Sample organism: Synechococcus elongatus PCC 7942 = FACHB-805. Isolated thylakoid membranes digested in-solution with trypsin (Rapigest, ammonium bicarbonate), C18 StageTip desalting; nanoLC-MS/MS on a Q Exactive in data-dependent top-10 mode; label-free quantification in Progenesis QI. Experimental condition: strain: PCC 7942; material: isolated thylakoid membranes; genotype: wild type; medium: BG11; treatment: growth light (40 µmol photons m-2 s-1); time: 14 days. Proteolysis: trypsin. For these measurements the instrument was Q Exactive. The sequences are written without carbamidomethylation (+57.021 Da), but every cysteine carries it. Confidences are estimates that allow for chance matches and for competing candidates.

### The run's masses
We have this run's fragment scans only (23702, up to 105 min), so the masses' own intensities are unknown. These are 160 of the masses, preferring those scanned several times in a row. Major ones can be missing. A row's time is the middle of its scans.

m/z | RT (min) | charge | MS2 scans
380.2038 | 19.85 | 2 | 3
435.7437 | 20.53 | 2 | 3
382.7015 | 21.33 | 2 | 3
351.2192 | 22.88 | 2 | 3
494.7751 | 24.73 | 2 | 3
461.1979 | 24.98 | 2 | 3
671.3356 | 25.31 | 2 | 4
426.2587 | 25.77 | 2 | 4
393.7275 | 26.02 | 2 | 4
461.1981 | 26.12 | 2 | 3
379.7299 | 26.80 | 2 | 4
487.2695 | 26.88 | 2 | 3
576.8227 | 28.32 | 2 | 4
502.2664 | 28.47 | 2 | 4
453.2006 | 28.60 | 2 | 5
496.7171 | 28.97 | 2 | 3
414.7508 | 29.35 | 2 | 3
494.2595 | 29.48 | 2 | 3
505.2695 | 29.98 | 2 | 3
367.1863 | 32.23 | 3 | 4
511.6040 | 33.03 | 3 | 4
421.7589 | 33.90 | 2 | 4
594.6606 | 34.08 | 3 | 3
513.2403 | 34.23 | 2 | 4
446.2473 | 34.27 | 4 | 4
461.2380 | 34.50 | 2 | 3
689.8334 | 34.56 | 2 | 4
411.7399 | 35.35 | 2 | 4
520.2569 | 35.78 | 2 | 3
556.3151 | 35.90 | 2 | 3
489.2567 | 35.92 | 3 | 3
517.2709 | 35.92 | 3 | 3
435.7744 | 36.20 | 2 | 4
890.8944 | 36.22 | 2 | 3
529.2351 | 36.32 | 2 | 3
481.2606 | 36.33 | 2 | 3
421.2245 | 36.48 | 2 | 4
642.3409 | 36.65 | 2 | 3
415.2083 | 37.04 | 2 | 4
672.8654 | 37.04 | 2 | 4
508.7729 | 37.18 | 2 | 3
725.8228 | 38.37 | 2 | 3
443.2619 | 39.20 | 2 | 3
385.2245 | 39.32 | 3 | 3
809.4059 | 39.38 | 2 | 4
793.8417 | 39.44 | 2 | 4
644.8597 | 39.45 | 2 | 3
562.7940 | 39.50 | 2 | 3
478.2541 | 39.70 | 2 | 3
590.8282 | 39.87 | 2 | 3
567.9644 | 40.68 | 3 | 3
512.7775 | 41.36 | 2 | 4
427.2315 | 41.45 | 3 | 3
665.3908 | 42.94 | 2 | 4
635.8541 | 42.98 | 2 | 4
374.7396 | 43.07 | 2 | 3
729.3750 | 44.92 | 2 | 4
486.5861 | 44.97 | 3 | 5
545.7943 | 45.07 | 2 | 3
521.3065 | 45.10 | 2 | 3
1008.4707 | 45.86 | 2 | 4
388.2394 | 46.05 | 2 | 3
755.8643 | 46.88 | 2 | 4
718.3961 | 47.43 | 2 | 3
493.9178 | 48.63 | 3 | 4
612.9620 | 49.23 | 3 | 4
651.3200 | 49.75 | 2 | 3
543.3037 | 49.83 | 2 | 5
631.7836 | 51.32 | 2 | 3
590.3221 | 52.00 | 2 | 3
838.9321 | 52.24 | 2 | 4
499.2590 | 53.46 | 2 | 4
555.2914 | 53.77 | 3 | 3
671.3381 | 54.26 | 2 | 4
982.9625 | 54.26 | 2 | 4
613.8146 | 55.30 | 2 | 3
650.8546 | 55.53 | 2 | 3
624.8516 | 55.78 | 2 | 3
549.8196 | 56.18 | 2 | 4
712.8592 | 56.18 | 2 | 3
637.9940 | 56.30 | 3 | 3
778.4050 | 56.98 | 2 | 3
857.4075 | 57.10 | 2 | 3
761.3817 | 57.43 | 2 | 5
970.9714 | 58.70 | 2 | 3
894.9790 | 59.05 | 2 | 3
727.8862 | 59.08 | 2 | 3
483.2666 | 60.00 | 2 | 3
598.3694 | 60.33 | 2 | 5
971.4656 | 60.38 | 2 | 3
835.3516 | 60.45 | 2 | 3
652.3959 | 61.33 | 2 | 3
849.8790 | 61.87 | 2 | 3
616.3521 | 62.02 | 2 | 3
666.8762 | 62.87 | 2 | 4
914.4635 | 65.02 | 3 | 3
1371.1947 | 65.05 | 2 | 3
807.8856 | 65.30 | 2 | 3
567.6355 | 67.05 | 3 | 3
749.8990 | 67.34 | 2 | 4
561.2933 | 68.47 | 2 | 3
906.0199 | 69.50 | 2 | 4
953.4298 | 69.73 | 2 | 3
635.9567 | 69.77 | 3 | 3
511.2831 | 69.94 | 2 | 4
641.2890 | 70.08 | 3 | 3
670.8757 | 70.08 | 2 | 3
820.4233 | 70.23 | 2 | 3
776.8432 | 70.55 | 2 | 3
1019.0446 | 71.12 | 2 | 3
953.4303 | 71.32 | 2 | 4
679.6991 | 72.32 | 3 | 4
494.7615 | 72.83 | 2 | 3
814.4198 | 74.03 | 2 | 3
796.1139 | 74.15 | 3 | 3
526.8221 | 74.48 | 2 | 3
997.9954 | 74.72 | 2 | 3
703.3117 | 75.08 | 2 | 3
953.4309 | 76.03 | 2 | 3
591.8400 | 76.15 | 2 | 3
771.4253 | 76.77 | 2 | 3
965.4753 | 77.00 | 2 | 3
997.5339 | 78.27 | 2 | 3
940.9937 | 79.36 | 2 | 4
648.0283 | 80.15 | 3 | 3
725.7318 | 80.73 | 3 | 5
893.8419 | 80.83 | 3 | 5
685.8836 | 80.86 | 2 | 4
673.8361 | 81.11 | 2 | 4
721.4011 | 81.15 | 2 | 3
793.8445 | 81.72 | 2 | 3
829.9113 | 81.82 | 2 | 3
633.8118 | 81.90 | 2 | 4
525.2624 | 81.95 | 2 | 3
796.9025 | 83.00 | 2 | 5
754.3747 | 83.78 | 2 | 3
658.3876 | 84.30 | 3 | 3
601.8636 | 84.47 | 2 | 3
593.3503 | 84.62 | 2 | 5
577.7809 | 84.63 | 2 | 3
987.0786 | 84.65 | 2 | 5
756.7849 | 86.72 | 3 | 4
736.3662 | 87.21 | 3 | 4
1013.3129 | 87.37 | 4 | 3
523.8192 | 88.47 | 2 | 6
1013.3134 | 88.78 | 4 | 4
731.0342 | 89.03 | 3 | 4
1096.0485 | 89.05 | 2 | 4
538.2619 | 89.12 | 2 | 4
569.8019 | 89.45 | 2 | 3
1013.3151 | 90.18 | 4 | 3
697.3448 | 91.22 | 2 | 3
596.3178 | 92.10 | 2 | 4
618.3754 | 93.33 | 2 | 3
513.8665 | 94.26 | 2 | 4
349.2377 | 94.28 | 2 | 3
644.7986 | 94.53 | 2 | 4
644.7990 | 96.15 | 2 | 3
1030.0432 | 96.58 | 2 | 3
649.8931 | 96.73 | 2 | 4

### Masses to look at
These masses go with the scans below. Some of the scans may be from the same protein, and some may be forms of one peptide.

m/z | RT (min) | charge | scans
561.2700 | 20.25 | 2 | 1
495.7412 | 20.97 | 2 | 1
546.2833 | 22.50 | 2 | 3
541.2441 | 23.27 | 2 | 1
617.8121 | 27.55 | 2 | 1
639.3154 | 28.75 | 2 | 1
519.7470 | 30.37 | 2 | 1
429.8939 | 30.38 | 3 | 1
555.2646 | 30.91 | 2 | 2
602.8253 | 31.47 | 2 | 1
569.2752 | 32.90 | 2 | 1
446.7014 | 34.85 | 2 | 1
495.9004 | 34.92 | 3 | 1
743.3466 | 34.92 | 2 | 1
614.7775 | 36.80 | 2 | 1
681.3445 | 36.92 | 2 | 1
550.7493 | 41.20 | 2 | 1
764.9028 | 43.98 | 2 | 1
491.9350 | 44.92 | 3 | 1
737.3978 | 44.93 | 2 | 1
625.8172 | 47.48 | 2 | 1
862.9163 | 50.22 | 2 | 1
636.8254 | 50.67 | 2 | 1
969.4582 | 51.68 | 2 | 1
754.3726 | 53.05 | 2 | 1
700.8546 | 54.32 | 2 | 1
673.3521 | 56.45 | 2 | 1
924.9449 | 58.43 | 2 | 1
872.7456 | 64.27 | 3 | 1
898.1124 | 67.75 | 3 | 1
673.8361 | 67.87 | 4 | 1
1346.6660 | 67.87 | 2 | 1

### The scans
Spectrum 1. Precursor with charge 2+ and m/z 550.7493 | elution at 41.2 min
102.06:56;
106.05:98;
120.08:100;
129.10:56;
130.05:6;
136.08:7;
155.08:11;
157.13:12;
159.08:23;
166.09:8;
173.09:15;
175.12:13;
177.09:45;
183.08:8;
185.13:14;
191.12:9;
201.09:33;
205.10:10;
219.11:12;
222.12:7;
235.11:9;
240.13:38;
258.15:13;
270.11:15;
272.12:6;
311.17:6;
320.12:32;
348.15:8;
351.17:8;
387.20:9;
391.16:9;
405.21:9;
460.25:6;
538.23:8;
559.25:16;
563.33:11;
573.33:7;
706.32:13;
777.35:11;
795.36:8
Proposed peptide: EKFGDFAEAS
Chance of being right: 0.99
Competing matches: n/a
Fragment assignments:
102.06 a(1)
106.05 y(1)
120.08 F immonium
159.08 y(2)-H2O
173.09 int AE-CO
177.09 y(2)
183.08 int AE-H2O
191.12 int FA-CO
201.09 int AE
205.10 int FG
219.11 int FA
240.13 b(2)-H2O
258.15 b(2)
272.12 int AEA
320.12 int FGD
348.15 int FAE
387.20 b(3)-H2O
391.16 int GDFA
405.21 b(3)
559.25 b(5)-H2O
706.32 b(6)-H2O
777.35 b(7)-H2O
795.36 b(7)

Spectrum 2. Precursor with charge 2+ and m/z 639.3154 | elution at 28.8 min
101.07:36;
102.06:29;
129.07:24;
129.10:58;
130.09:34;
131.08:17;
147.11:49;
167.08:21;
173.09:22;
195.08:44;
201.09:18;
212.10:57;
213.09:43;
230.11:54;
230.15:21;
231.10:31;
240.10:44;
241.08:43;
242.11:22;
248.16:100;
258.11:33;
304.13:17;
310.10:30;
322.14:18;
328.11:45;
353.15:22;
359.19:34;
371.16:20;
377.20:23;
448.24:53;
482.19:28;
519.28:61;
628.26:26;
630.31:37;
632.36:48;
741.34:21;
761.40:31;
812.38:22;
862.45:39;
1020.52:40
Proposed peptide: QESATELAAETK
Chance of being right: 0.99
Competing matches: n/a
Fragment assignments:
101.07 a(1)
102.06 E immonium
129.10 y(1)-H2O
130.09 y(1)-NH3
147.11 y(1)
173.09 int AT
201.09 int AE
213.09 int TE-H2O
230.11 a(2)
230.15 y(2)-H2O
231.10 int TE
240.10 b(2)-H2O
241.08 b(2)-NH3
248.16 y(2)
258.11 b(2)
328.11 b(3)-NH3
359.19 y(3)-H2O
377.20 y(3)
448.24 y(4)
519.28 y(5)
628.26 b(6)-H2O
630.31 precursor-H2O++
632.36 y(6)
741.34 b(7)-H2O
761.40 y(7)
812.38 b(8)-H2O
862.45 y(8)
1020.52 y(10)

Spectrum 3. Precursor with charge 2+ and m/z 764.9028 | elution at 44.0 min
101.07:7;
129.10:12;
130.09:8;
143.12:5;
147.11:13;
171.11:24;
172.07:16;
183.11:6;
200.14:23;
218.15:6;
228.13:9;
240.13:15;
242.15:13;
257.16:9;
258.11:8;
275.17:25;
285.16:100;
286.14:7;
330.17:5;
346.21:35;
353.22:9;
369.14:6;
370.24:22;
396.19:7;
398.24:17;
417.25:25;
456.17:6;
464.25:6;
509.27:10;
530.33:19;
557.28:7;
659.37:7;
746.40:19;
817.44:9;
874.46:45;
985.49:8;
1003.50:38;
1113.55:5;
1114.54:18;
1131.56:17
Proposed peptide: LGNLQEGASELAAGAK
Chance of being right: 0.99
Competing matches: n/a
Fragment assignments:
101.07 Q immonium
129.10 y(1)-H2O
130.09 y(1)-NH3
143.12 a(2)
147.11 y(1)
171.11 b(2)
172.07 int GN
200.14 y(2)-H2O
218.15 y(2)
228.13 int NL
242.15 int LQ
257.16 a(3)
258.11 int QE
275.17 y(3)
285.16 b(3)
330.17 int SEL
346.21 y(4)
370.24 a(4)
398.24 b(4)
417.25 y(5)
509.27 b(5)-NH3
530.33 y(6)
557.28 y(12)-H2O++
659.37 y(7)
746.40 y(8)
817.44 y(9)
874.46 y(10)
985.49 y(11)-H2O
1003.50 y(11)
1113.55 y(12)-H2O
1114.54 y(12)-NH3
1131.56 y(12)

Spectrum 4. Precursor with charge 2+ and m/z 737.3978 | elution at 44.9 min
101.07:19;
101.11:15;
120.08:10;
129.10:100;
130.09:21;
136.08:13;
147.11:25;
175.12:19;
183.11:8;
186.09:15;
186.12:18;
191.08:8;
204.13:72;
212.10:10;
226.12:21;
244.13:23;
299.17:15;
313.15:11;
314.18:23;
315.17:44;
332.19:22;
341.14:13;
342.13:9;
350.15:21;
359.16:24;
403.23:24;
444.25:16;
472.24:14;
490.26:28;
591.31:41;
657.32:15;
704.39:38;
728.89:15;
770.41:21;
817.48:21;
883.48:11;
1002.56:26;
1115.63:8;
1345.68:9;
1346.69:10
Proposed peptide: KDDLGQLLTSAQGK
Chance of being right: 0.99
Competing matches: n/a
Fragment assignments:
101.07 Q immonium
101.11 a(1)
129.10 y(1)-H2O
130.09 y(1)-NH3
147.11 y(1)
186.09 int GQ
186.12 y(2)-H2O
204.13 y(2)
226.12 b(2)-H2O
244.13 b(2)
299.17 int LGQ
314.18 y(3)-H2O
315.17 y(3)-NH3
332.19 y(3)
341.14 b(3)-H2O
342.13 b(3)-NH3
359.16 b(3)
403.23 y(4)
444.25 a(4)
472.24 b(4)
490.26 y(5)
591.31 y(6)
657.32 b(6)
704.39 y(7)
728.89 precursor-NH3++
770.41 b(7)
817.48 y(8)
883.48 b(8)
1002.56 y(10)
1115.63 y(11)
1345.68 y(13)
1346.69 y(13) isotope

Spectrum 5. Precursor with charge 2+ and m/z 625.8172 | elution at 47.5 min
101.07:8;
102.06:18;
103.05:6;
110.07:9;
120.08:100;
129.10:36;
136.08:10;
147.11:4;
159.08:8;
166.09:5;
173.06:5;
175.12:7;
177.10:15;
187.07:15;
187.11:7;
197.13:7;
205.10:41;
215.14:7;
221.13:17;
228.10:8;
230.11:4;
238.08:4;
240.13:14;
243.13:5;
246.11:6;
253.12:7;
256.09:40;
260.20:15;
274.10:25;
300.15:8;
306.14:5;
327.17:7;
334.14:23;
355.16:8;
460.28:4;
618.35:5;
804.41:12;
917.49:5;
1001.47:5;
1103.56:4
Proposed peptide: FGELGESAAEKL
Chance of being right: 0.99
Competing matches: n/a
Fragment assignments:
102.06 E immonium
120.08 F immonium
159.08 int SA
177.10 a(2)
187.07 int GE
205.10 b(2)
215.14 int EL-CO
230.11 int SAA
243.13 int EL
256.09 int GES-H2O
260.20 y(2)
274.10 int GES
300.15 int GEL
306.14 a(3)
334.14 b(3)
460.28 y(4)
618.35 y(6)
804.41 y(8)
917.49 y(9)
1103.56 y(11)

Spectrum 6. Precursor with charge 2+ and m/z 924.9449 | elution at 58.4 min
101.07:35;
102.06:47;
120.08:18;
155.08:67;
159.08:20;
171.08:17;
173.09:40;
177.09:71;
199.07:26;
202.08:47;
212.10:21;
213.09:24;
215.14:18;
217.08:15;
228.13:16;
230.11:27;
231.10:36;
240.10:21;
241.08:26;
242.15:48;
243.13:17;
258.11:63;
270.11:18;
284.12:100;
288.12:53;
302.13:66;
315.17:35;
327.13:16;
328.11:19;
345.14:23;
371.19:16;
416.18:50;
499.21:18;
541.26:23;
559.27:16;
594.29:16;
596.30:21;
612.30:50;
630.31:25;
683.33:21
Proposed peptide: ATELGSAATEGLSNLQESA
Chance of being right: 0.90
Competing matches: n/a
Fragment assignments:
101.07 Q immonium
102.06 E immonium
155.08 b(2)-H2O
159.08 y(2)-H2O
173.09 b(2)
177.09 y(2)
199.07 int ES-H2O
202.08 int SN
212.10 int SAA-H2O
213.09 int TE-H2O
215.14 int EL-CO
217.08 int ES
228.13 int NL
230.11 int SAA
231.10 int TE
240.10 int QE-H2O
242.15 int LQ
243.13 int EL
258.11 int QE
284.12 b(3)-H2O
288.12 y(3)-H2O
302.13 b(3)
315.17 int LSN
327.13 int QES-H2O
345.14 int QES
371.19 int LQE
416.18 y(4)-H2O
541.26 b(6)-H2O
559.27 b(6)
612.30 b(7)-H2O
630.31 b(7)
683.33 b(8)-H2O

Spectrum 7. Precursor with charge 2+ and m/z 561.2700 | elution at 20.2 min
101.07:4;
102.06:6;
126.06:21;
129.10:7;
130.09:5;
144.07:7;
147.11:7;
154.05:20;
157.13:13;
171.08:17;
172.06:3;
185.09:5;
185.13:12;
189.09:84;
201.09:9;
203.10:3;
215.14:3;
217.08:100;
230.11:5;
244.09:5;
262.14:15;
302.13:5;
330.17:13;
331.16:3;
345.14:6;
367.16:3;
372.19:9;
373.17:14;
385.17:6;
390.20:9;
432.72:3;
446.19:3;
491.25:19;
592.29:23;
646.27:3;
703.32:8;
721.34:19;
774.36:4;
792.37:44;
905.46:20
Proposed peptide: SEIAETTQDK
Chance of being right: 0.99
Competing matches: n/a
Fragment assignments:
101.07 Q immonium
102.06 E immonium
129.10 y(1)-H2O
130.09 y(1)-NH3
147.11 y(1)
157.13 int IA-CO
185.09 int TT-H2O
185.13 int IA
189.09 a(2)
201.09 int AE
203.10 int TT
217.08 b(2)
230.11 int TQ
244.09 int QD
262.14 y(2)
302.13 int AET
330.17 b(3)
331.16 int TTQ
345.14 int TQD
372.19 y(3)-H2O
373.17 y(3)-NH3
390.20 y(3)
446.19 int TTQD
491.25 y(4)
592.29 y(5)
703.32 y(6)-H2O
721.34 y(6)
774.36 y(7)-H2O
792.37 y(7)
905.46 y(8)

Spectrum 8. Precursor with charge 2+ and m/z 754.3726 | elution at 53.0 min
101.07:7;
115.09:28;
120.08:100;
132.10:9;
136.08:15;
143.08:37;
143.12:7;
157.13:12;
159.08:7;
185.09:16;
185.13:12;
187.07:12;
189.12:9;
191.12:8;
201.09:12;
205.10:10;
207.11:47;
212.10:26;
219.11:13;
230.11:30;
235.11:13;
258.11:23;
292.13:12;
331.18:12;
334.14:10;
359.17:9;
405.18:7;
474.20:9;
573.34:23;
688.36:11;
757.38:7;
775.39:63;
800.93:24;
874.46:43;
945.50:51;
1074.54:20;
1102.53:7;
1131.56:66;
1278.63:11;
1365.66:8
Proposed peptide: AASFGEAVSDRVEGL
Chance of being right: 0.99
Competing matches: n/a
Fragment assignments:
115.09 a(2)
120.08 F immonium
132.10 y(1)
143.08 b(2)
159.08 int AS
187.07 int GE
189.12 y(2)
201.09 int EA
205.10 int FG
207.11 int SF-CO
212.10 b(3)-H2O
230.11 b(3)
235.11 int SF
258.11 int GEA
292.13 int SFG
334.14 int FGE
359.17 b(4)-H2O
405.18 int FGEA
573.34 y(5)
688.36 y(6)
757.38 y(7)-H2O
775.39 y(7)
874.46 y(8)
945.50 y(9)
1074.54 y(10)
1131.56 y(11)
1278.63 y(12)
1365.66 y(13)

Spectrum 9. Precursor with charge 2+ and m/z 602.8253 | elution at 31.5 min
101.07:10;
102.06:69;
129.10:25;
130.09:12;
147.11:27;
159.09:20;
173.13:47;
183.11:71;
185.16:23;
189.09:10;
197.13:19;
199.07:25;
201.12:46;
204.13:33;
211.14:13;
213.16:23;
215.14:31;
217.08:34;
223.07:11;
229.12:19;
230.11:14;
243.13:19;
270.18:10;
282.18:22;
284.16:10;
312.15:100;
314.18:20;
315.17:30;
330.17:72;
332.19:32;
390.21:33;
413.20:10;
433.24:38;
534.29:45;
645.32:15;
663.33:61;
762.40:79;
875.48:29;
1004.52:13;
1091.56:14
Proposed peptide: LSEIVETTQGK
Chance of being right: 0.99
Competing matches: n/a
Fragment assignments:
101.07 Q immonium
102.06 E immonium
129.10 y(1)-H2O
130.09 y(1)-NH3
147.11 y(1)
173.13 a(2)
183.11 b(2)-H2O
185.16 int IV-CO
189.09 int SE-CO
199.07 int SE-H2O
201.12 b(2)
204.13 y(2)
213.16 int IV
215.14 int EI-CO
217.08 int SE
229.12 int VE
230.11 int TQ
243.13 int EI
312.15 b(3)-H2O
314.18 y(3)-H2O
315.17 y(3)-NH3
330.17 b(3)
332.19 y(3)
433.24 y(4)
534.29 y(5)
645.32 y(6)-H2O
663.33 y(6)
762.40 y(7)
875.48 y(8)
1004.52 y(9)
1091.56 y(10)

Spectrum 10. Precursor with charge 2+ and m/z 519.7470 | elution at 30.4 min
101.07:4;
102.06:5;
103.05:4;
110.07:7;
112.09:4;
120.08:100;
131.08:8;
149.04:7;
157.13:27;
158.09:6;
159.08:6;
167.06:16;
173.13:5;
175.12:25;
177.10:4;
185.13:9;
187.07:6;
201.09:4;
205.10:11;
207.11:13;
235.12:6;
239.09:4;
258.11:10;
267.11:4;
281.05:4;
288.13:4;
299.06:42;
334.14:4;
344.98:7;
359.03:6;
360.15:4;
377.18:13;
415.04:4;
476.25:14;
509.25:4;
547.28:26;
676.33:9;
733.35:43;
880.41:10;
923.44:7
Proposed peptide: ASFGEAVSDR
Chance of being right: 0.99
Competing matches: n/a
Fragment assignments:
102.06 E immonium
112.09 R-NH3 immonium
120.08 F immonium
131.08 a(2)
158.09 y(1)-NH3
159.08 b(2)
175.12 y(1)
177.10 int FG-CO
187.07 int GE
201.09 int EA
205.10 int FG
258.11 int GEA
288.13 b(3)-H2O
334.14 int FGE
360.15 y(3)-NH3
377.18 y(3)
476.25 y(4)
547.28 y(5)
676.33 y(6)
733.35 y(7)
880.41 y(8)

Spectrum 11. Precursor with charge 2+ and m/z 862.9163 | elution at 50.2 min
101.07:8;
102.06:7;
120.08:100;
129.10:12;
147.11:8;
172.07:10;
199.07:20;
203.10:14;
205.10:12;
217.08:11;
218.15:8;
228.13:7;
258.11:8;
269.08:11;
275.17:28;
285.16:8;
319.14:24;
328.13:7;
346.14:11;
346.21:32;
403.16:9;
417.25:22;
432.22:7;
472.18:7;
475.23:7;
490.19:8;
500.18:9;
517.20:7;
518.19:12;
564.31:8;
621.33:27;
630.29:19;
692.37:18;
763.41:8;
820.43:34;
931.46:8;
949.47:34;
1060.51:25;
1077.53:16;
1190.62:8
Proposed peptide: ESFGNLQEGAAGFAAGAK
Chance of being right: 0.99
Competing matches: n/a
Fragment assignments:
101.07 Q immonium
102.06 a(1)
120.08 F immonium
129.10 y(1)-H2O
147.11 y(1)
172.07 int GN
199.07 b(2)-H2O
205.10 int FG
217.08 b(2)
218.15 y(2)
228.13 int NL
258.11 int QE
275.17 y(3)
285.16 int GNL
319.14 int FGN
346.14 b(3)-H2O
346.21 y(4)
403.16 b(4)-H2O
417.25 y(5)
432.22 int FGNL
517.20 b(5)-H2O
518.19 b(5)-NH3
564.31 y(6)
621.33 y(7)
630.29 b(6)-H2O
692.37 y(8)
763.41 y(9)
820.43 y(10)
931.46 y(11)-H2O
949.47 y(11)
1060.51 y(12)-NH3
1077.53 y(12)
1190.62 y(13)

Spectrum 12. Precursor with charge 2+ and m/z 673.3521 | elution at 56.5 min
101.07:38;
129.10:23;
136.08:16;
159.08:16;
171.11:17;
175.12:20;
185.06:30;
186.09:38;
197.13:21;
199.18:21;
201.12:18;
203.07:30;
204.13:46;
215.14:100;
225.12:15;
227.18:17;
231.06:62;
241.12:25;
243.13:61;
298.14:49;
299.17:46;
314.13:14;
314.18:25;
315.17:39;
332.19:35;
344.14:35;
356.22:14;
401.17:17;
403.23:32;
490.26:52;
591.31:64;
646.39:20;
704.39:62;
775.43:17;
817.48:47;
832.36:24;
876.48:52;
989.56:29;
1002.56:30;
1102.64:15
Compared with scan 4, this peptide measures about 128.09 Da lighter. Recurring here: scan 4's y(2), y(3), y(4), y(5), y(6), y(7), y(8) and y(10). Moved by the same mass: that scan's b(3) to 231.06 (b(2) here), b(4) to 344.14 (b(3) here).
Proposed peptide: DDLGQLLTSAQGK
Chance of being right: 0.99
Competing matches: n/a
Fragment assignments:
101.07 Q immonium
129.10 y(1)-H2O
159.08 int SA
171.11 int LG
186.09 int GQ
197.13 int LT-H2O
199.18 int LL-CO
203.07 a(2)
204.13 y(2)
215.14 int LT
227.18 int LL
231.06 b(2)
299.17 int LGQ
314.18 y(3)-H2O
315.17 y(3)-NH3
332.19 y(3)
344.14 b(3)
401.17 b(4)
403.23 y(4)
490.26 y(5)
591.31 y(6)
704.39 y(7)
817.48 y(8)
1002.56 y(10)
Looks chimeric with: EILLTETITVGR [z=2] - y(1) 175.12, b(2) 243.13, b(3) 356.22, y(6) 646.39, y(7) 775.43, y(8) 876.48, y(9) 989.56, y(10) 1102.64

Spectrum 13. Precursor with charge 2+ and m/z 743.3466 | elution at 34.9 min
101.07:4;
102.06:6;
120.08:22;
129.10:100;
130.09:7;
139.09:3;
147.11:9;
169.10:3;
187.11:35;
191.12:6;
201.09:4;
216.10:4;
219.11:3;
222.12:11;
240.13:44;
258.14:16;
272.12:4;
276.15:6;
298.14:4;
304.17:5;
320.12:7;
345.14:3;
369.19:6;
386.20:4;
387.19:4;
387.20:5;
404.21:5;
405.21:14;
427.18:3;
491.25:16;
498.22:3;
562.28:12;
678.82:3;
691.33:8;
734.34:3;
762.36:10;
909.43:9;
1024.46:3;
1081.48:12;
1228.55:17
Relative to scan 1, this peptide measures about 385.19 Da heavier. Recurring here: scan 1's b(2) and b(3). Shifted by that mass: that scan's y(1) to 491.25 (y(4) here), y(2) to 562.28 (y(5) here).
Proposed peptide: EKFGDFAEASQEK
Chance of being right: 0.99
Competing matches: n/a
Fragment assignments:
101.07 Q immonium
102.06 a(1)
120.08 F immonium
129.10 y(1)-H2O
130.09 y(1)-NH3
147.11 y(1)
191.12 int FA-CO
201.09 int AE
216.10 int SQ
219.11 int FA
240.13 b(2)-H2O
258.14 b(2)
272.12 int AEA
276.15 y(2)
320.12 int FGD
345.14 int SQE
386.20 y(3)-H2O
387.19 y(3)-NH3
387.20 b(3)-H2O
404.21 y(3)
405.21 b(3)
491.25 y(4)
562.28 y(5)
678.82 y(12)++
691.33 y(6)
734.34 precursor-H2O++
762.36 y(7)
909.43 y(8)
1024.46 y(9)
1081.48 y(10)
1228.55 y(11)

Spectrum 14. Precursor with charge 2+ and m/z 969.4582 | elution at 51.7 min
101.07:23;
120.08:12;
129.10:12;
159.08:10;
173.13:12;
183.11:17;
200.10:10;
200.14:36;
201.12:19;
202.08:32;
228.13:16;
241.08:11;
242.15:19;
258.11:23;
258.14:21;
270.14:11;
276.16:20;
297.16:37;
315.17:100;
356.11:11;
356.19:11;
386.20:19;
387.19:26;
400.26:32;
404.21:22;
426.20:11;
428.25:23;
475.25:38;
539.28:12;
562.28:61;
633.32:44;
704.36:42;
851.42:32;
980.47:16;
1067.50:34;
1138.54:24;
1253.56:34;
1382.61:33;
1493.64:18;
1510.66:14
Proposed peptide: LSNLQEDASEFAASAQEK
Chance of being right: 0.99
Competing matches: n/a
Fragment assignments:
101.07 Q immonium
120.08 F immonium
129.10 y(1)-H2O
159.08 int AS
173.13 a(2)
183.11 b(2)-H2O
200.10 int AQ
200.14 int NL-CO
201.12 b(2)
202.08 int SN
228.13 int NL
242.15 int LQ
258.11 int QE
258.14 y(2)-H2O
276.16 y(2)
297.16 b(3)-H2O
315.17 b(3)
356.19 int NLQ
386.20 y(3)-H2O
387.19 y(3)-NH3
400.26 a(4)
404.21 y(3)
428.25 b(4)
475.25 y(4)
539.28 b(5)-NH3
562.28 y(5)
633.32 y(6)
704.36 y(7)
851.42 y(8)
980.47 y(9)
1067.50 y(10)
1138.54 y(11)
1253.56 y(12)
1382.61 y(13)
1493.64 y(14)-NH3
1510.66 y(14)

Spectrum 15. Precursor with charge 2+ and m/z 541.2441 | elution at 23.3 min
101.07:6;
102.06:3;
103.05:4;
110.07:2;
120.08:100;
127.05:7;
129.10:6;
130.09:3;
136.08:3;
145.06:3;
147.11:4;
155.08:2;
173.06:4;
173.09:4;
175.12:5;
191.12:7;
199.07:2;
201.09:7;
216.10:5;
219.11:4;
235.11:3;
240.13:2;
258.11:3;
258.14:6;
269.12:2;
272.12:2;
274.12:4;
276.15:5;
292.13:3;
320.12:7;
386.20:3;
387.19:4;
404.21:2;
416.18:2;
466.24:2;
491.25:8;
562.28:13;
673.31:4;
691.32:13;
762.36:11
Relative to scan 13, the neutral mass is about 404.20 Da lighter. Shared peaks include scan 13's y(1), y(2), y(3), y(4), y(5), y(6) and y(7).
Proposed peptide: GDFAEASQEK
Chance of being right: 0.99
Competing matches: n/a
Fragment assignments:
101.07 Q immonium
102.06 E immonium
120.08 F immonium
129.10 y(1)-H2O
130.09 y(1)-NH3
145.06 a(2)
147.11 y(1)
173.06 b(2)
173.09 int AE-CO
191.12 int FA-CO
201.09 int AE
216.10 int SQ
219.11 int FA
258.11 int QE
258.14 y(2)-H2O
272.12 int AEA
276.15 y(2)
292.13 a(3)
320.12 b(3)
386.20 y(3)-H2O
387.19 y(3)-NH3
404.21 y(3)
416.18 int EASQ
491.25 y(4)
562.28 y(5)
673.31 y(6)-H2O
691.32 y(6)
762.36 y(7)

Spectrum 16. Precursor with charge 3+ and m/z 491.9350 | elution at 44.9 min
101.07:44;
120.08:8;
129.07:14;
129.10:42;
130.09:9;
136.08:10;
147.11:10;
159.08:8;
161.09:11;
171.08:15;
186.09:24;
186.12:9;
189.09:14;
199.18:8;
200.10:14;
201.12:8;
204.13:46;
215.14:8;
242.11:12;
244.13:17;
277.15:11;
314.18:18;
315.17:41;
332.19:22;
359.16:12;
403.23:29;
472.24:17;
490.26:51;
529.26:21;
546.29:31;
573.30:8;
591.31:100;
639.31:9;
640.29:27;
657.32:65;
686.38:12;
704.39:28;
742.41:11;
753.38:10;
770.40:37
The same neutral mass as scan 4, at another charge and at about the same time. The peaks in common include that scan's b(7), y(1), y(2), y(3), y(4), y(5), y(6) and y(7).
Proposed peptide: KDDLGQLLTSAQGK
Chance of being right: 0.99
Competing matches: n/a
Fragment assignments:
101.07 Q immonium
129.10 y(1)-H2O
130.09 y(1)-NH3
147.11 y(1)
159.08 int SA
161.09 int TS-CO
171.08 b(3)-H2O++
186.09 int GQ
186.12 y(2)-H2O
189.09 int TS
200.10 int AQ
204.13 y(2)
215.14 int LT
244.13 b(2)
314.18 y(3)-H2O
315.17 y(3)-NH3
332.19 y(3)
359.16 b(3)
403.23 y(4)
472.24 b(4)
490.26 y(5)
529.26 b(5)
573.30 y(6)-H2O
591.31 y(6)
639.31 b(6)-H2O
640.29 b(6)-NH3
657.32 b(6)
686.38 y(7)-H2O
704.39 y(7)
742.41 a(7)
753.38 b(7)-NH3
770.40 b(7)

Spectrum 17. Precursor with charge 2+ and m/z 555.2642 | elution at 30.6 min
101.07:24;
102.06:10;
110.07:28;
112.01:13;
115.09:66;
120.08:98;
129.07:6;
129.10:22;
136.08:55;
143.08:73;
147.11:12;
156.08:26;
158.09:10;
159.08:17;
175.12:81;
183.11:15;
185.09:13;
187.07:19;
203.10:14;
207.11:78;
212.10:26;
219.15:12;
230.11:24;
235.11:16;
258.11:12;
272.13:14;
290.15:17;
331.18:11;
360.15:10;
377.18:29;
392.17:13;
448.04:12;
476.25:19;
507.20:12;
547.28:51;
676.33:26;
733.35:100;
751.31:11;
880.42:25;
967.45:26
Compared with scan 10, the neutral mass is about 71.03 Da heavier. Shared peaks include that scan's y(1), y(4), y(5), y(6) and y(8). Moved by the same mass: that scan's b(2) to 230.11 (b(3) here).
Proposed peptide: AASFGEAVSDR
Chance of being right: 0.99
Competing matches: n/a
Fragment assignments:
102.06 E immonium
115.09 a(2)
120.08 F immonium
143.08 b(2)
158.09 y(1)-NH3
159.08 int AS
175.12 y(1)
187.07 int GE
207.11 int SF-CO
212.10 b(3)-H2O
230.11 b(3)
235.11 int SF
258.11 int GEA
272.13 y(2)-H2O
290.15 y(2)
360.15 y(3)-NH3
377.18 b(4)
476.25 y(4)
547.28 y(5)
676.33 y(6)
733.35 b(8)
880.42 y(8)
967.45 y(9)

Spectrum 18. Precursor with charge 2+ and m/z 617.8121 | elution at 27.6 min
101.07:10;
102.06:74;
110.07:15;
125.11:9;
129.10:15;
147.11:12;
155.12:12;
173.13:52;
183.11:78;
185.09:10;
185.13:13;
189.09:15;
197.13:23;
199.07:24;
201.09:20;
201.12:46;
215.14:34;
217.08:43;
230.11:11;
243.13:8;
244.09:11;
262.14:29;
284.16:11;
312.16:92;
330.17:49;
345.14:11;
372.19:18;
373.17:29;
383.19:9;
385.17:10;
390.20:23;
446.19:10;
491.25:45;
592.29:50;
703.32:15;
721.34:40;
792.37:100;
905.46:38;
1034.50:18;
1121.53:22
Compared with scan 7, the neutral mass is about 113.08 Da heavier. The peaks in common include that scan's y(1), y(2), y(3), y(4), y(5), y(6), y(7) and y(8). Moved by the same mass: scan 7's b(2) to 330.17 (b(3) here).
Proposed peptide: LSEIAETTQDK
Chance of being right: 0.99
Competing matches: n/a
Fragment assignments:
101.07 Q immonium
102.06 E immonium
129.10 y(1)-H2O
147.11 y(1)
173.13 a(2)
183.11 b(2)-H2O
185.13 int IA
189.09 int SE-CO
199.07 int SE-H2O
201.09 int AE
201.12 b(2)
215.14 int EI-CO
217.08 int SE
230.11 int TQ
243.13 int EI
244.09 int QD
262.14 y(2)
312.16 b(3)-H2O
330.17 b(3)
345.14 int TQD
372.19 y(3)-H2O
373.17 y(3)-NH3
390.20 y(3)
446.19 int TTQD
491.25 y(4)
592.29 y(5)
703.32 y(6)-H2O
721.34 y(6)
792.37 y(7)
905.46 y(8)
1034.50 y(9)
1121.53 y(10)

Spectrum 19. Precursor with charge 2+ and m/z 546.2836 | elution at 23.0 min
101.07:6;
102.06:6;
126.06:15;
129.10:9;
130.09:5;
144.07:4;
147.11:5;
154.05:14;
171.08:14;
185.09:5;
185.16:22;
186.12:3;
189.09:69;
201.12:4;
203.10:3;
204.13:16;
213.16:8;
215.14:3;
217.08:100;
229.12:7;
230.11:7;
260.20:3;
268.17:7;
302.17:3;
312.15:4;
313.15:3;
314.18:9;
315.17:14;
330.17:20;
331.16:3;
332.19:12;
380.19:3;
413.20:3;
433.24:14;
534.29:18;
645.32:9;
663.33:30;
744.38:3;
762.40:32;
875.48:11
Against scan 9, the neutral mass is about 113.08 Da lighter. Shared peaks include that scan's y(1), y(2), y(3), y(4), y(5), y(6), y(7) and y(8). Shifted by that mass: scan 9's b(3) to 217.08 (b(2) here).
Proposed peptide: SEIVETTQGK
Chance of being right: 0.99
Competing matches: n/a
Fragment assignments:
101.07 Q immonium
102.06 E immonium
129.10 y(1)-H2O
130.09 y(1)-NH3
147.11 y(1)
185.09 int TT-H2O
185.16 int IV-CO
186.12 y(2)-H2O
189.09 a(2)
201.12 int VE-CO
203.10 int TT
204.13 y(2)
213.16 int IV
217.08 b(2)
229.12 int VE
230.11 int TQ
302.17 a(3)
312.15 b(3)-H2O
313.15 int TTQ-H2O
314.18 y(3)-H2O
315.17 y(3)-NH3
330.17 b(3)
331.16 int TTQ
332.19 y(3)
433.24 y(4)
534.29 y(5)
645.32 y(6)-H2O
663.33 y(6)
744.38 y(7)-H2O
762.40 y(7)
875.48 y(8)

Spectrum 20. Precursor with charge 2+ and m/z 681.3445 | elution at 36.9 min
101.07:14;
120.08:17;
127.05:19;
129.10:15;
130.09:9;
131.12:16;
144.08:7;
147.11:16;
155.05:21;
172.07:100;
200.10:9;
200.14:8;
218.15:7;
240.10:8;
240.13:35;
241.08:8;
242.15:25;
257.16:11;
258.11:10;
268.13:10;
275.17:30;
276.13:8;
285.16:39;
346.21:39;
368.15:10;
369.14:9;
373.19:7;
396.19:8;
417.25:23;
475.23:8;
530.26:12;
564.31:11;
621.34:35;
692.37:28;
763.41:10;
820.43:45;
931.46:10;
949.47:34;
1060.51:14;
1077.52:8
Relative to scan 11, the neutral mass is about 363.14 Da lighter. The peaks in common include that scan's y(5), y(6), y(7), y(8), y(9), y(10), y(11) and y(12).
Proposed peptide: GNLQEGAAGFAAGAK
Chance of being right: 0.99
Competing matches: n/a
Fragment assignments:
101.07 Q immonium
120.08 F immonium
129.10 y(1)-H2O
130.09 y(1)-NH3
144.08 a(2)
147.11 y(1)
155.05 b(2)-NH3
172.07 b(2)
200.10 int GAA
200.14 y(2)-H2O
218.15 y(2)
240.10 int QE-H2O
242.15 int LQ
257.16 a(3)
258.11 int QE
268.13 b(3)-NH3
275.17 y(3)
276.13 int AGF
285.16 b(3)
346.21 y(4)
396.19 b(4)-NH3
417.25 y(5)
530.26 y(12)-H2O++
564.31 y(6)
621.34 y(7)
692.37 y(8)
763.41 y(9)
820.43 y(10)
931.46 y(11)-H2O
949.47 y(11)
1060.51 y(12)-NH3
1077.52 y(12)

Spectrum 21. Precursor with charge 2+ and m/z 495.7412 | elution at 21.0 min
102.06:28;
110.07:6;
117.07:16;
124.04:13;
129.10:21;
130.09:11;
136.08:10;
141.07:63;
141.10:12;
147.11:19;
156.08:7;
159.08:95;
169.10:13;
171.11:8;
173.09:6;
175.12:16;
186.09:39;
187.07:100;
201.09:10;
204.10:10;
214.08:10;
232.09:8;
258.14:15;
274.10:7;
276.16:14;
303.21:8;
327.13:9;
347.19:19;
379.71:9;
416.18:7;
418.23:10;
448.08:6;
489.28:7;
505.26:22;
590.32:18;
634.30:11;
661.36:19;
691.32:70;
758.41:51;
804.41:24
Proposed peptide: GELGESAAEK
Chance of being right: 0.99
Competing matches: n/a
Fragment assignments:
102.06 E immonium
129.10 y(1)-H2O
130.09 y(1)-NH3
147.11 y(1)
159.08 a(2)
171.11 int LG
173.09 int AE-CO
187.07 b(2)
201.09 int AE
258.14 y(2)-H2O
274.10 int GES
276.16 y(2)
347.19 y(3)
418.23 y(4)
505.26 y(5)
634.30 y(6)
691.32 y(7)
804.41 y(8)

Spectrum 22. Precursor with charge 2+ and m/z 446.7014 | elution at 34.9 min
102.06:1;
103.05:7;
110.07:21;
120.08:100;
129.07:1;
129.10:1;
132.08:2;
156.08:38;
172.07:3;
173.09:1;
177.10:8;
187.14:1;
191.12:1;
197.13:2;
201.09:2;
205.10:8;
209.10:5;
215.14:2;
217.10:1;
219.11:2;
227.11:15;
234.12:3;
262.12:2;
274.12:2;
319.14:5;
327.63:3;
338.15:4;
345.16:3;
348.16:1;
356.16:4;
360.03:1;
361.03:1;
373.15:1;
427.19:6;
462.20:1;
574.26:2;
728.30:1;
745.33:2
Proposed peptide: FGNFAEAH
Chance of being right: 0.99
Competing matches: n/a
Fragment assignments:
102.06 E immonium
110.07 H immonium
120.08 F immonium
156.08 y(1)
172.07 int GN
173.09 int AE-CO
177.10 a(2)
191.12 int FA-CO
201.09 int AE
205.10 b(2)
209.10 y(2)-H2O
219.11 int FA
227.11 y(2)
234.12 int NF-CO
262.12 int NF
319.14 b(3)
338.15 y(3)-H2O
348.16 int FAE
356.16 y(3)
427.19 y(4)
462.20 int NFAE
574.26 y(5)
728.30 y(7)-NH3
745.33 y(7)

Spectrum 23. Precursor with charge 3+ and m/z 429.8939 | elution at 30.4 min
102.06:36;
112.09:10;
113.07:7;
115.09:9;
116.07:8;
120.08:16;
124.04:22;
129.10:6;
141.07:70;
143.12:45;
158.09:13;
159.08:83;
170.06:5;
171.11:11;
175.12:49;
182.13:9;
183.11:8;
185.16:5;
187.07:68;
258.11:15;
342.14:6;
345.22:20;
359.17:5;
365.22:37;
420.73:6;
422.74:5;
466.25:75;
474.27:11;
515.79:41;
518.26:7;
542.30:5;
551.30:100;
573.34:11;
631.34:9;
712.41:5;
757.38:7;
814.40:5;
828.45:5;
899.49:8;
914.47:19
Proposed peptide: GEAVSDRVEGLR
Chance of being right: 0.99
Competing matches: n/a
Fragment assignments:
102.06 E immonium
112.09 R-NH3 immonium
143.12 int AV-CO
158.09 y(1)-NH3
159.08 a(2)
171.11 int AV
175.12 y(1)
187.07 b(2)
258.11 b(3)
345.22 y(3)
359.17 int SDR
365.22 y(6)++
422.74 y(7)++
466.25 y(8)++
474.27 y(4)
515.79 y(9)++
542.30 y(10)-H2O++
551.30 y(10)++
573.34 y(5)
712.41 y(6)-NH3
814.40 b(8)
914.47 y(8)-NH3

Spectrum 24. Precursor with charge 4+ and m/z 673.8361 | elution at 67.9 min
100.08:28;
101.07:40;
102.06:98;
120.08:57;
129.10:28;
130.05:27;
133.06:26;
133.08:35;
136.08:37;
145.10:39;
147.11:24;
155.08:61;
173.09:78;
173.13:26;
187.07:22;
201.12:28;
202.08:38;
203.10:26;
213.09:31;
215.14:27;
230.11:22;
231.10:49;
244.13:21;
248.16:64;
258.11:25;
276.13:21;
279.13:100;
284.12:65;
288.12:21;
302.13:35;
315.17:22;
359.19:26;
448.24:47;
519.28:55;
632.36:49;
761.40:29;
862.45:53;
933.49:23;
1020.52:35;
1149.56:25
Against scan 6, this peptide measures about 843.44 Da heavier. Recurring here: scan 6's b(2) and b(3). Shifted by that mass: scan 6's y(2) to 1020.52 (y(10) here).
Proposed peptide: ATELGSAATEGLSNLQESATELAAETK
Chance of being right: 0.90
Competing matches: n/a
Fragment assignments:
101.07 Q immonium
102.06 E immonium
129.10 y(1)-H2O
145.10 a(2)
147.11 y(1)
155.08 b(2)-H2O
173.09 b(2)
173.13 int LS-CO
187.07 int EG
201.12 int LS
202.08 int SN
203.10 int TE-CO
213.09 int TE-H2O
230.11 int SAA
231.10 int TE
244.13 int AAT
248.16 y(2)
258.11 int QE
284.12 b(3)-H2O
288.12 int TEG
302.13 b(3)
315.17 int LSN
359.19 y(3)-H2O
448.24 y(4)
519.28 y(5)
632.36 y(6)
761.40 y(7)
862.45 y(8)
933.49 y(9)
1020.52 y(10)
1149.56 y(11)

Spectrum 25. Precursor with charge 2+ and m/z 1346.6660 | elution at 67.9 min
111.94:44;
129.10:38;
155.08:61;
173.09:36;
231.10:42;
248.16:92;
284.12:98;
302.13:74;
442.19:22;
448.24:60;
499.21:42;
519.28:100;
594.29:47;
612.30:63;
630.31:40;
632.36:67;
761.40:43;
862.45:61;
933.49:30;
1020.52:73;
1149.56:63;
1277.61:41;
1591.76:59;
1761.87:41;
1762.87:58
The same neutral mass as scan 24, at another charge and at about the same time. Shared peaks include scan 24's y(4), y(5), y(6), y(7), y(8), y(9), y(10) and y(11).
Proposed peptide: ATELGSAATEGLSNLQESATELAAETK
Chance of being right: 0.99
Competing matches: n/a
Fragment assignments:
129.10 y(1)-H2O
155.08 b(2)-H2O
173.09 b(2)
231.10 int TE
248.16 y(2)
284.12 b(3)-H2O
302.13 b(3)
448.24 y(4)
519.28 y(5)
612.30 b(7)-H2O
630.31 b(7)
632.36 y(6)
761.40 y(7)
862.45 y(8)
933.49 y(9)
1020.52 y(10)
1149.56 y(11)
1277.61 y(12)
1591.76 y(15)
1761.87 y(17)
1762.87 y(17) isotope

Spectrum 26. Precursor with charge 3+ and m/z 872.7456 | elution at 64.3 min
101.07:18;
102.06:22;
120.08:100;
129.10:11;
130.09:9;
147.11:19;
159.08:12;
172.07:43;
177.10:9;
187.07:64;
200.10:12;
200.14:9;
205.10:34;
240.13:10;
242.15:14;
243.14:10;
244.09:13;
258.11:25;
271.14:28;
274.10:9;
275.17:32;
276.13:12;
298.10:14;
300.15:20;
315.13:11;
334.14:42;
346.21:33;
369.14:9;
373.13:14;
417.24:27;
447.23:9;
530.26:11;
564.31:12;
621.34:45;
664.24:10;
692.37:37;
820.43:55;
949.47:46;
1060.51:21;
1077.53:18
Relative to scan 11, this peptide measures about 891.40 Da heavier. Shared peaks include that scan's y(4), y(5), y(6), y(7), y(8), y(10), y(11) and y(12).
Proposed peptide: FGELGESATESFGNLQEGAAGFAAGAK
Chance of being right: 0.99
Competing matches: n/a
Fragment assignments:
101.07 Q immonium
102.06 E immonium
120.08 F immonium
129.10 y(1)-H2O
130.09 y(1)-NH3
147.11 y(1)
159.08 int SA
172.07 int GN
177.10 a(2)
187.07 int GE
200.10 int GAA
200.14 y(2)-H2O
205.10 b(2)
242.15 int LQ
258.11 int QE
271.14 int AAGA
274.10 int GES
275.17 y(3)
276.13 int AGF
300.15 int GEL
315.13 int QEG
334.14 b(3)
346.21 y(4)
417.24 y(5)
447.23 b(4)
530.26 y(12)-H2O++
564.31 y(6)
621.34 y(7)
692.37 y(8)
820.43 y(10)
949.47 y(11)
1060.51 y(12)-NH3
1077.53 y(12)

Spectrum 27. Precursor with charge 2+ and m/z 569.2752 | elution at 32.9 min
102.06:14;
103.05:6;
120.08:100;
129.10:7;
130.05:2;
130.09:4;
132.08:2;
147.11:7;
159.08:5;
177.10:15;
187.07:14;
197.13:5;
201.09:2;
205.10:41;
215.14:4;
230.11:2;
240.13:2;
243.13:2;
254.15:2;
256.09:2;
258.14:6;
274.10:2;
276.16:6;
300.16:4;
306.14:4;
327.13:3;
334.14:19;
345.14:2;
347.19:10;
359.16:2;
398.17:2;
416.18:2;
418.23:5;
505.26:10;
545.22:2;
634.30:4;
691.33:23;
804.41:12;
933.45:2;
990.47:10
Against scan 5, this peptide measures about 113.08 Da lighter. The peaks in common include that scan's b(2) and b(3). Moved by the same mass: that scan's y(2) to 147.11 (y(1) here), y(4) to 347.19 (y(3) here), y(6) to 505.26 (y(5) here), y(8) to 691.33 (y(7) here), y(9) to 804.41 (y(8) here).
Proposed peptide: FGELGESAAEK
Chance of being right: 0.99
Competing matches: n/a
Fragment assignments:
102.06 E immonium
120.08 F immonium
129.10 y(1)-H2O
130.09 y(1)-NH3
147.11 y(1)
159.08 int SA
177.10 a(2)
187.07 int GE
201.09 int AE
205.10 b(2)
215.14 int EL-CO
230.11 int SAA
243.13 int EL
256.09 int GES-H2O
258.14 y(2)-H2O
274.10 int GES
276.16 y(2)
300.16 int GEL
306.14 a(3)
334.14 b(3)
345.14 int GESA
347.19 y(3)
359.16 int ESAA
418.23 y(4)
505.26 y(5)
634.30 y(6)
691.33 y(7)
804.41 y(8)
933.45 y(9)
990.47 y(10)

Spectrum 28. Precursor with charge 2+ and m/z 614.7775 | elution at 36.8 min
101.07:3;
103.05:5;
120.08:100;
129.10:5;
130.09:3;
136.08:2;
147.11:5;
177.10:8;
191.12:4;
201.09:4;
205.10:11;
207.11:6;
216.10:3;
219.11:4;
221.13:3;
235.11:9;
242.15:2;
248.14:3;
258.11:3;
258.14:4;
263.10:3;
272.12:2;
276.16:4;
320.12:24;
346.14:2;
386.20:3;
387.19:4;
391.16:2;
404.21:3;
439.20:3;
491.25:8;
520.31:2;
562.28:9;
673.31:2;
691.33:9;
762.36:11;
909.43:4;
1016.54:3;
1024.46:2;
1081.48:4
Compared with scan 15, this peptide measures about 147.07 Da heavier. The peaks in common include that scan's y(1), y(2), y(3), y(4), y(5), y(6) and y(7). Moved by the same mass: scan 15's b(2) to 320.12 (b(3) here).
Proposed peptide: FGDFAEASQEK
Chance of being right: 0.99
Competing matches: n/a
Fragment assignments:
101.07 Q immonium
120.08 F immonium
129.10 y(1)-H2O
130.09 y(1)-NH3
147.11 y(1)
177.10 a(2)
191.12 int FA-CO
201.09 int AE
205.10 b(2)
216.10 int SQ
219.11 int FA
235.11 int DF-CO
258.11 int QE
258.14 y(2)-H2O
263.10 int DF
272.12 int AEA
276.16 y(2)
320.12 b(3)
386.20 y(3)-H2O
387.19 y(3)-NH3
391.16 int GDFA
404.21 y(3)
491.25 y(4)
562.28 y(5)
673.31 y(6)-H2O
691.33 y(6)
762.36 y(7)
909.43 y(8)
1024.46 y(9)
1081.48 y(10)

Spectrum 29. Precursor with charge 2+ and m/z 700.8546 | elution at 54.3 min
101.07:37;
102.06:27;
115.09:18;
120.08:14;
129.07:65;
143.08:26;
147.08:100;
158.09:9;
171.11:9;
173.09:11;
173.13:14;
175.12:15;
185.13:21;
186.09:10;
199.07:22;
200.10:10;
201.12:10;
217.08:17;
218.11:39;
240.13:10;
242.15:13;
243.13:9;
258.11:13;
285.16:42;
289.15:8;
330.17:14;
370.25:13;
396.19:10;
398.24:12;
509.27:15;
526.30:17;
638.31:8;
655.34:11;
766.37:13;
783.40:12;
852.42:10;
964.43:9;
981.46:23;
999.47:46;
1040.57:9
Compared with scan 3, this peptide measures about 128.10 Da lighter. The peaks in common include that scan's b(2), b(3) and b(4). Shifted by that mass: that scan's y(3) to 147.08 (y(2) here), y(4) to 218.11 (y(3) here), y(5) to 289.15 (y(4) here).
Proposed peptide: LGNLQEGASELAAGA
Chance of being right: 0.99
Competing matches: n/a
Fragment assignments:
101.07 Q immonium
102.06 E immonium
115.09 int AA-CO
129.07 y(2)-H2O
143.08 int AA
147.08 y(2)
171.11 b(2)
185.13 int LA
199.07 int SE-H2O
200.10 y(3)-H2O
217.08 int SE
218.11 y(3)
242.15 int LQ
243.13 int EL
258.11 int QE
285.16 b(3)
289.15 y(4)
330.17 int SEL
370.25 a(4)
398.24 b(4)
509.27 b(5)-NH3
526.30 b(5)
638.31 b(6)-NH3
655.34 b(6)
766.37 b(8)-NH3
783.40 b(8)
852.42 b(9)-H2O
981.46 b(10)-H2O
999.47 b(10)

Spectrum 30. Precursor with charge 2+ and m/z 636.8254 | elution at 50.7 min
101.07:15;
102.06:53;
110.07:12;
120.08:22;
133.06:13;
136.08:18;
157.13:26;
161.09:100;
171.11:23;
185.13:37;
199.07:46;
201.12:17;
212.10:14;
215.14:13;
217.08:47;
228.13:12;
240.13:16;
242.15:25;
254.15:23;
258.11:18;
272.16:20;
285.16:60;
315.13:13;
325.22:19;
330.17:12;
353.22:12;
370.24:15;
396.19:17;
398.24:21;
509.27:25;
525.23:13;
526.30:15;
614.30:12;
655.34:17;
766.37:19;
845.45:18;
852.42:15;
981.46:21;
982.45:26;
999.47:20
Compared with scan 29, the neutral mass is about 128.06 Da lighter. Recurring here: that scan's b(2), b(3), b(4), b(5), b(6) and b(10). Shifted by that mass: scan 29's y(4) to 161.09 (y(2) here).
Proposed peptide: LGNLQEGASELAA
Chance of being right: 0.99
Competing matches: n/a
Fragment assignments:
101.07 Q immonium
102.06 E immonium
161.09 y(2)
171.11 b(2)
258.11 int EGA
285.16 b(3)
315.13 int QEG
330.17 int SEL
370.24 a(4)
398.24 b(4)
509.27 b(5)-NH3
526.30 b(5)
655.34 b(6)
766.37 b(8)-NH3
852.42 b(9)-H2O
981.46 b(10)-H2O
982.45 b(10)-NH3
999.47 b(10)

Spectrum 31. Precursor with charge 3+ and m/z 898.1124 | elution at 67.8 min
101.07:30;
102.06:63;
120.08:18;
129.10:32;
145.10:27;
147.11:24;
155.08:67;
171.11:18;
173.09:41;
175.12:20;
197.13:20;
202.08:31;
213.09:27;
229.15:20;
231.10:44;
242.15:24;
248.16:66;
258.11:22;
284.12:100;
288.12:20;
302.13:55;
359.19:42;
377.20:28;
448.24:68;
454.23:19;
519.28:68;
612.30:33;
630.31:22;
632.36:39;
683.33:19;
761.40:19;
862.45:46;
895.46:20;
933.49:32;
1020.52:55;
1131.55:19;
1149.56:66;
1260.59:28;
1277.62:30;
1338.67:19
Same neutral mass as scan 24, in a different charge state and at about the same time. Recurring here: that scan's y(4), y(5), y(6), y(7), y(8), y(9), y(10) and y(11).
Proposed peptide: ATELGSAATEGLSNLQESATELAAETK
Chance of being right: 0.99
Competing matches: n/a
Fragment assignments:
101.07 Q immonium
102.06 E immonium
129.10 y(1)-H2O
145.10 a(2)
147.11 y(1)
155.08 b(2)-H2O
171.11 int LG
173.09 b(2)
202.08 int SN
213.09 int TE-H2O
231.10 int TE
242.15 int LQ
248.16 y(2)
258.11 int QE
284.12 b(3)-H2O
288.12 int TEG
302.13 b(3)
359.19 y(3)-H2O
377.20 y(3)
448.24 y(4)
454.23 b(5)-H2O
519.28 y(5)
612.30 b(7)-H2O
630.31 b(7)
632.36 y(6)
683.33 b(8)-H2O
761.40 y(7)
862.45 y(8)
933.49 y(9)
1020.52 y(10)
1131.55 y(11)-H2O
1149.56 y(11)
1277.62 y(12)

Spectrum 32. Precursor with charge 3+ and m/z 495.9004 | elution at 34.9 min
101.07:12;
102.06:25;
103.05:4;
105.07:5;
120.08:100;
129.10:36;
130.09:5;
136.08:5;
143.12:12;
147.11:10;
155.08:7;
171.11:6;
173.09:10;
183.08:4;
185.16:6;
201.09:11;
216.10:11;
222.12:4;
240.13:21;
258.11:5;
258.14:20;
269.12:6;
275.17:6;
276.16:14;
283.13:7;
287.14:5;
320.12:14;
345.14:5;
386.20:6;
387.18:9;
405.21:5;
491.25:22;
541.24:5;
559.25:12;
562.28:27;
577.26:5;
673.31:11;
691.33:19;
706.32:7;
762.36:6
The same neutral mass as scan 13, in a different charge state and at about the same time. The peaks in common include that scan's b(2), b(3), y(1), y(2), y(4), y(5), y(6) and y(7).
Proposed peptide: EKFGDFAEASQEK
Chance of being right: 0.99
Competing matches: n/a
Fragment assignments:
101.07 Q immonium
102.06 a(1)
120.08 F immonium
129.10 y(1)-H2O
130.09 y(1)-NH3
147.11 y(1)
173.09 int AE-CO
183.08 int AE-H2O
201.09 int AE
216.10 int SQ
240.13 b(2)-H2O
258.11 int QE
258.14 b(2)
269.12 int ASQ-H2O
276.16 y(2)
287.14 int ASQ
320.12 int FGD
345.14 int SQE
386.20 y(3)-H2O
387.18 y(3)-NH3
405.21 b(3)
491.25 y(4)
541.24 y(10)++
559.25 b(5)-H2O
562.28 y(5)
577.26 b(5)
673.31 y(6)-H2O
691.33 y(6)
706.32 b(6)-H2O
762.36 y(7)

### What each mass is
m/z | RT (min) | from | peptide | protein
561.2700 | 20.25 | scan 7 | SEIAETTQDK | Uncharacterized protein (Q31NE2)
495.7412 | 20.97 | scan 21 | GELGESAAEK | Uncharacterized protein (Q31NE2)
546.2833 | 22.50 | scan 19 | SEIVETTQGK | Uncharacterized protein (Q31NE2)
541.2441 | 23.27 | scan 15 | GDFAEASQEK | Uncharacterized protein (Q31NE2)
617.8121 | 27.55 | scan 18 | LSEIAETTQDK | Uncharacterized protein (Q31NE2)
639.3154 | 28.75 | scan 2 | QESATELAAETK | Uncharacterized protein (Q31NE2)
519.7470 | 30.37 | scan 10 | ASFGEAVSDR | Uncharacterized protein (Q31NE2)
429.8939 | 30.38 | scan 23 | GEAVSDRVEGLR | Uncharacterized protein (Q31NE2)
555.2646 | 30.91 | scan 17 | AASFGEAVSDR | Uncharacterized protein (Q31NE2)
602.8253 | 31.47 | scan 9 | LSEIVETTQGK | Uncharacterized protein (Q31NE2)
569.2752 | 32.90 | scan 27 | FGELGESAAEK | Uncharacterized protein (Q31NE2)
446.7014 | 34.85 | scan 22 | FGNFAEAH | Uncharacterized protein (Q31NE2)
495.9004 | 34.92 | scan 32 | EKFGDFAEASQEK | Uncharacterized protein (Q31NE2)
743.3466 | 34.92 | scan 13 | EKFGDFAEASQEK | Uncharacterized protein (Q31NE2)
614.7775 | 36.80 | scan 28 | FGDFAEASQEK | Uncharacterized protein (Q31NE2)
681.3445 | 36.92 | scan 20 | GNLQEGAAGFAAGAK | Uncharacterized protein (Q31NE2)
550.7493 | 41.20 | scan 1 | EKFGDFAEAS | Uncharacterized protein (Q31NE2)
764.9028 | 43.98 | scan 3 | LGNLQEGASELAAGAK | Uncharacterized protein (Q31NE2)
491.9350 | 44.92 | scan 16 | KDDLGQLLTSAQGK | Uncharacterized protein (Q31NE2)
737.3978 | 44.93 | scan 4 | KDDLGQLLTSAQGK | Uncharacterized protein (Q31NE2)
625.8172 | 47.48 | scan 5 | FGELGESAAEKL | Uncharacterized protein (Q31NE2)
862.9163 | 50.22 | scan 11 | ESFGNLQEGAAGFAAGAK | Uncharacterized protein (Q31NE2)
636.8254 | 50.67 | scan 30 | LGNLQEGASELAA | Uncharacterized protein (Q31NE2)
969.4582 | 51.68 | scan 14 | LSNLQEDASEFAASAQEK | Uncharacterized protein (Q31NE2)
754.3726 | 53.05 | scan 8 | AASFGEAVSDRVEGL | Uncharacterized protein (Q31NE2)
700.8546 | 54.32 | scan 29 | LGNLQEGASELAAGA | Uncharacterized protein (Q31NE2)
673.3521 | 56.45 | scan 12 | DDLGQLLTSAQGK | Uncharacterized protein (Q31NE2)
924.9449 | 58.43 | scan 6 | ATELGSAATEGLSNLQESA | Uncharacterized protein (Q31NE2)
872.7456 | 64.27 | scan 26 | FGELGESATESFGNLQEGAAGFAAGAK | Uncharacterized protein (Q31NE2)
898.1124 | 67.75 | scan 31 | ATELGSAATEGLSNLQESATELAAETK | Uncharacterized protein (Q31NE2)
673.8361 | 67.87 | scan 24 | ATELGSAATEGLSNLQESATELAAETK | Uncharacterized protein (Q31NE2)
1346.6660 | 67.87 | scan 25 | ATELGSAATEGLSNLQESATELAAETK | Uncharacterized protein (Q31NE2)

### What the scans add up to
- Scans 1, 2, 3, 4, 5, 6, 7, 8, 9, 10, 11, 12, 13, 14, 15, 16, 17, 18, 19, 20, 21, 22, 23, 24, 25, 26, 27, 28, 29, 30, 31 and 32: 28 peptides of Uncharacterized protein (Synpcc7942_1397, Q31NE2). These scans cover residues 58-84, 87-186, 193-208, 222-232 and 306-334 of its 442 residues.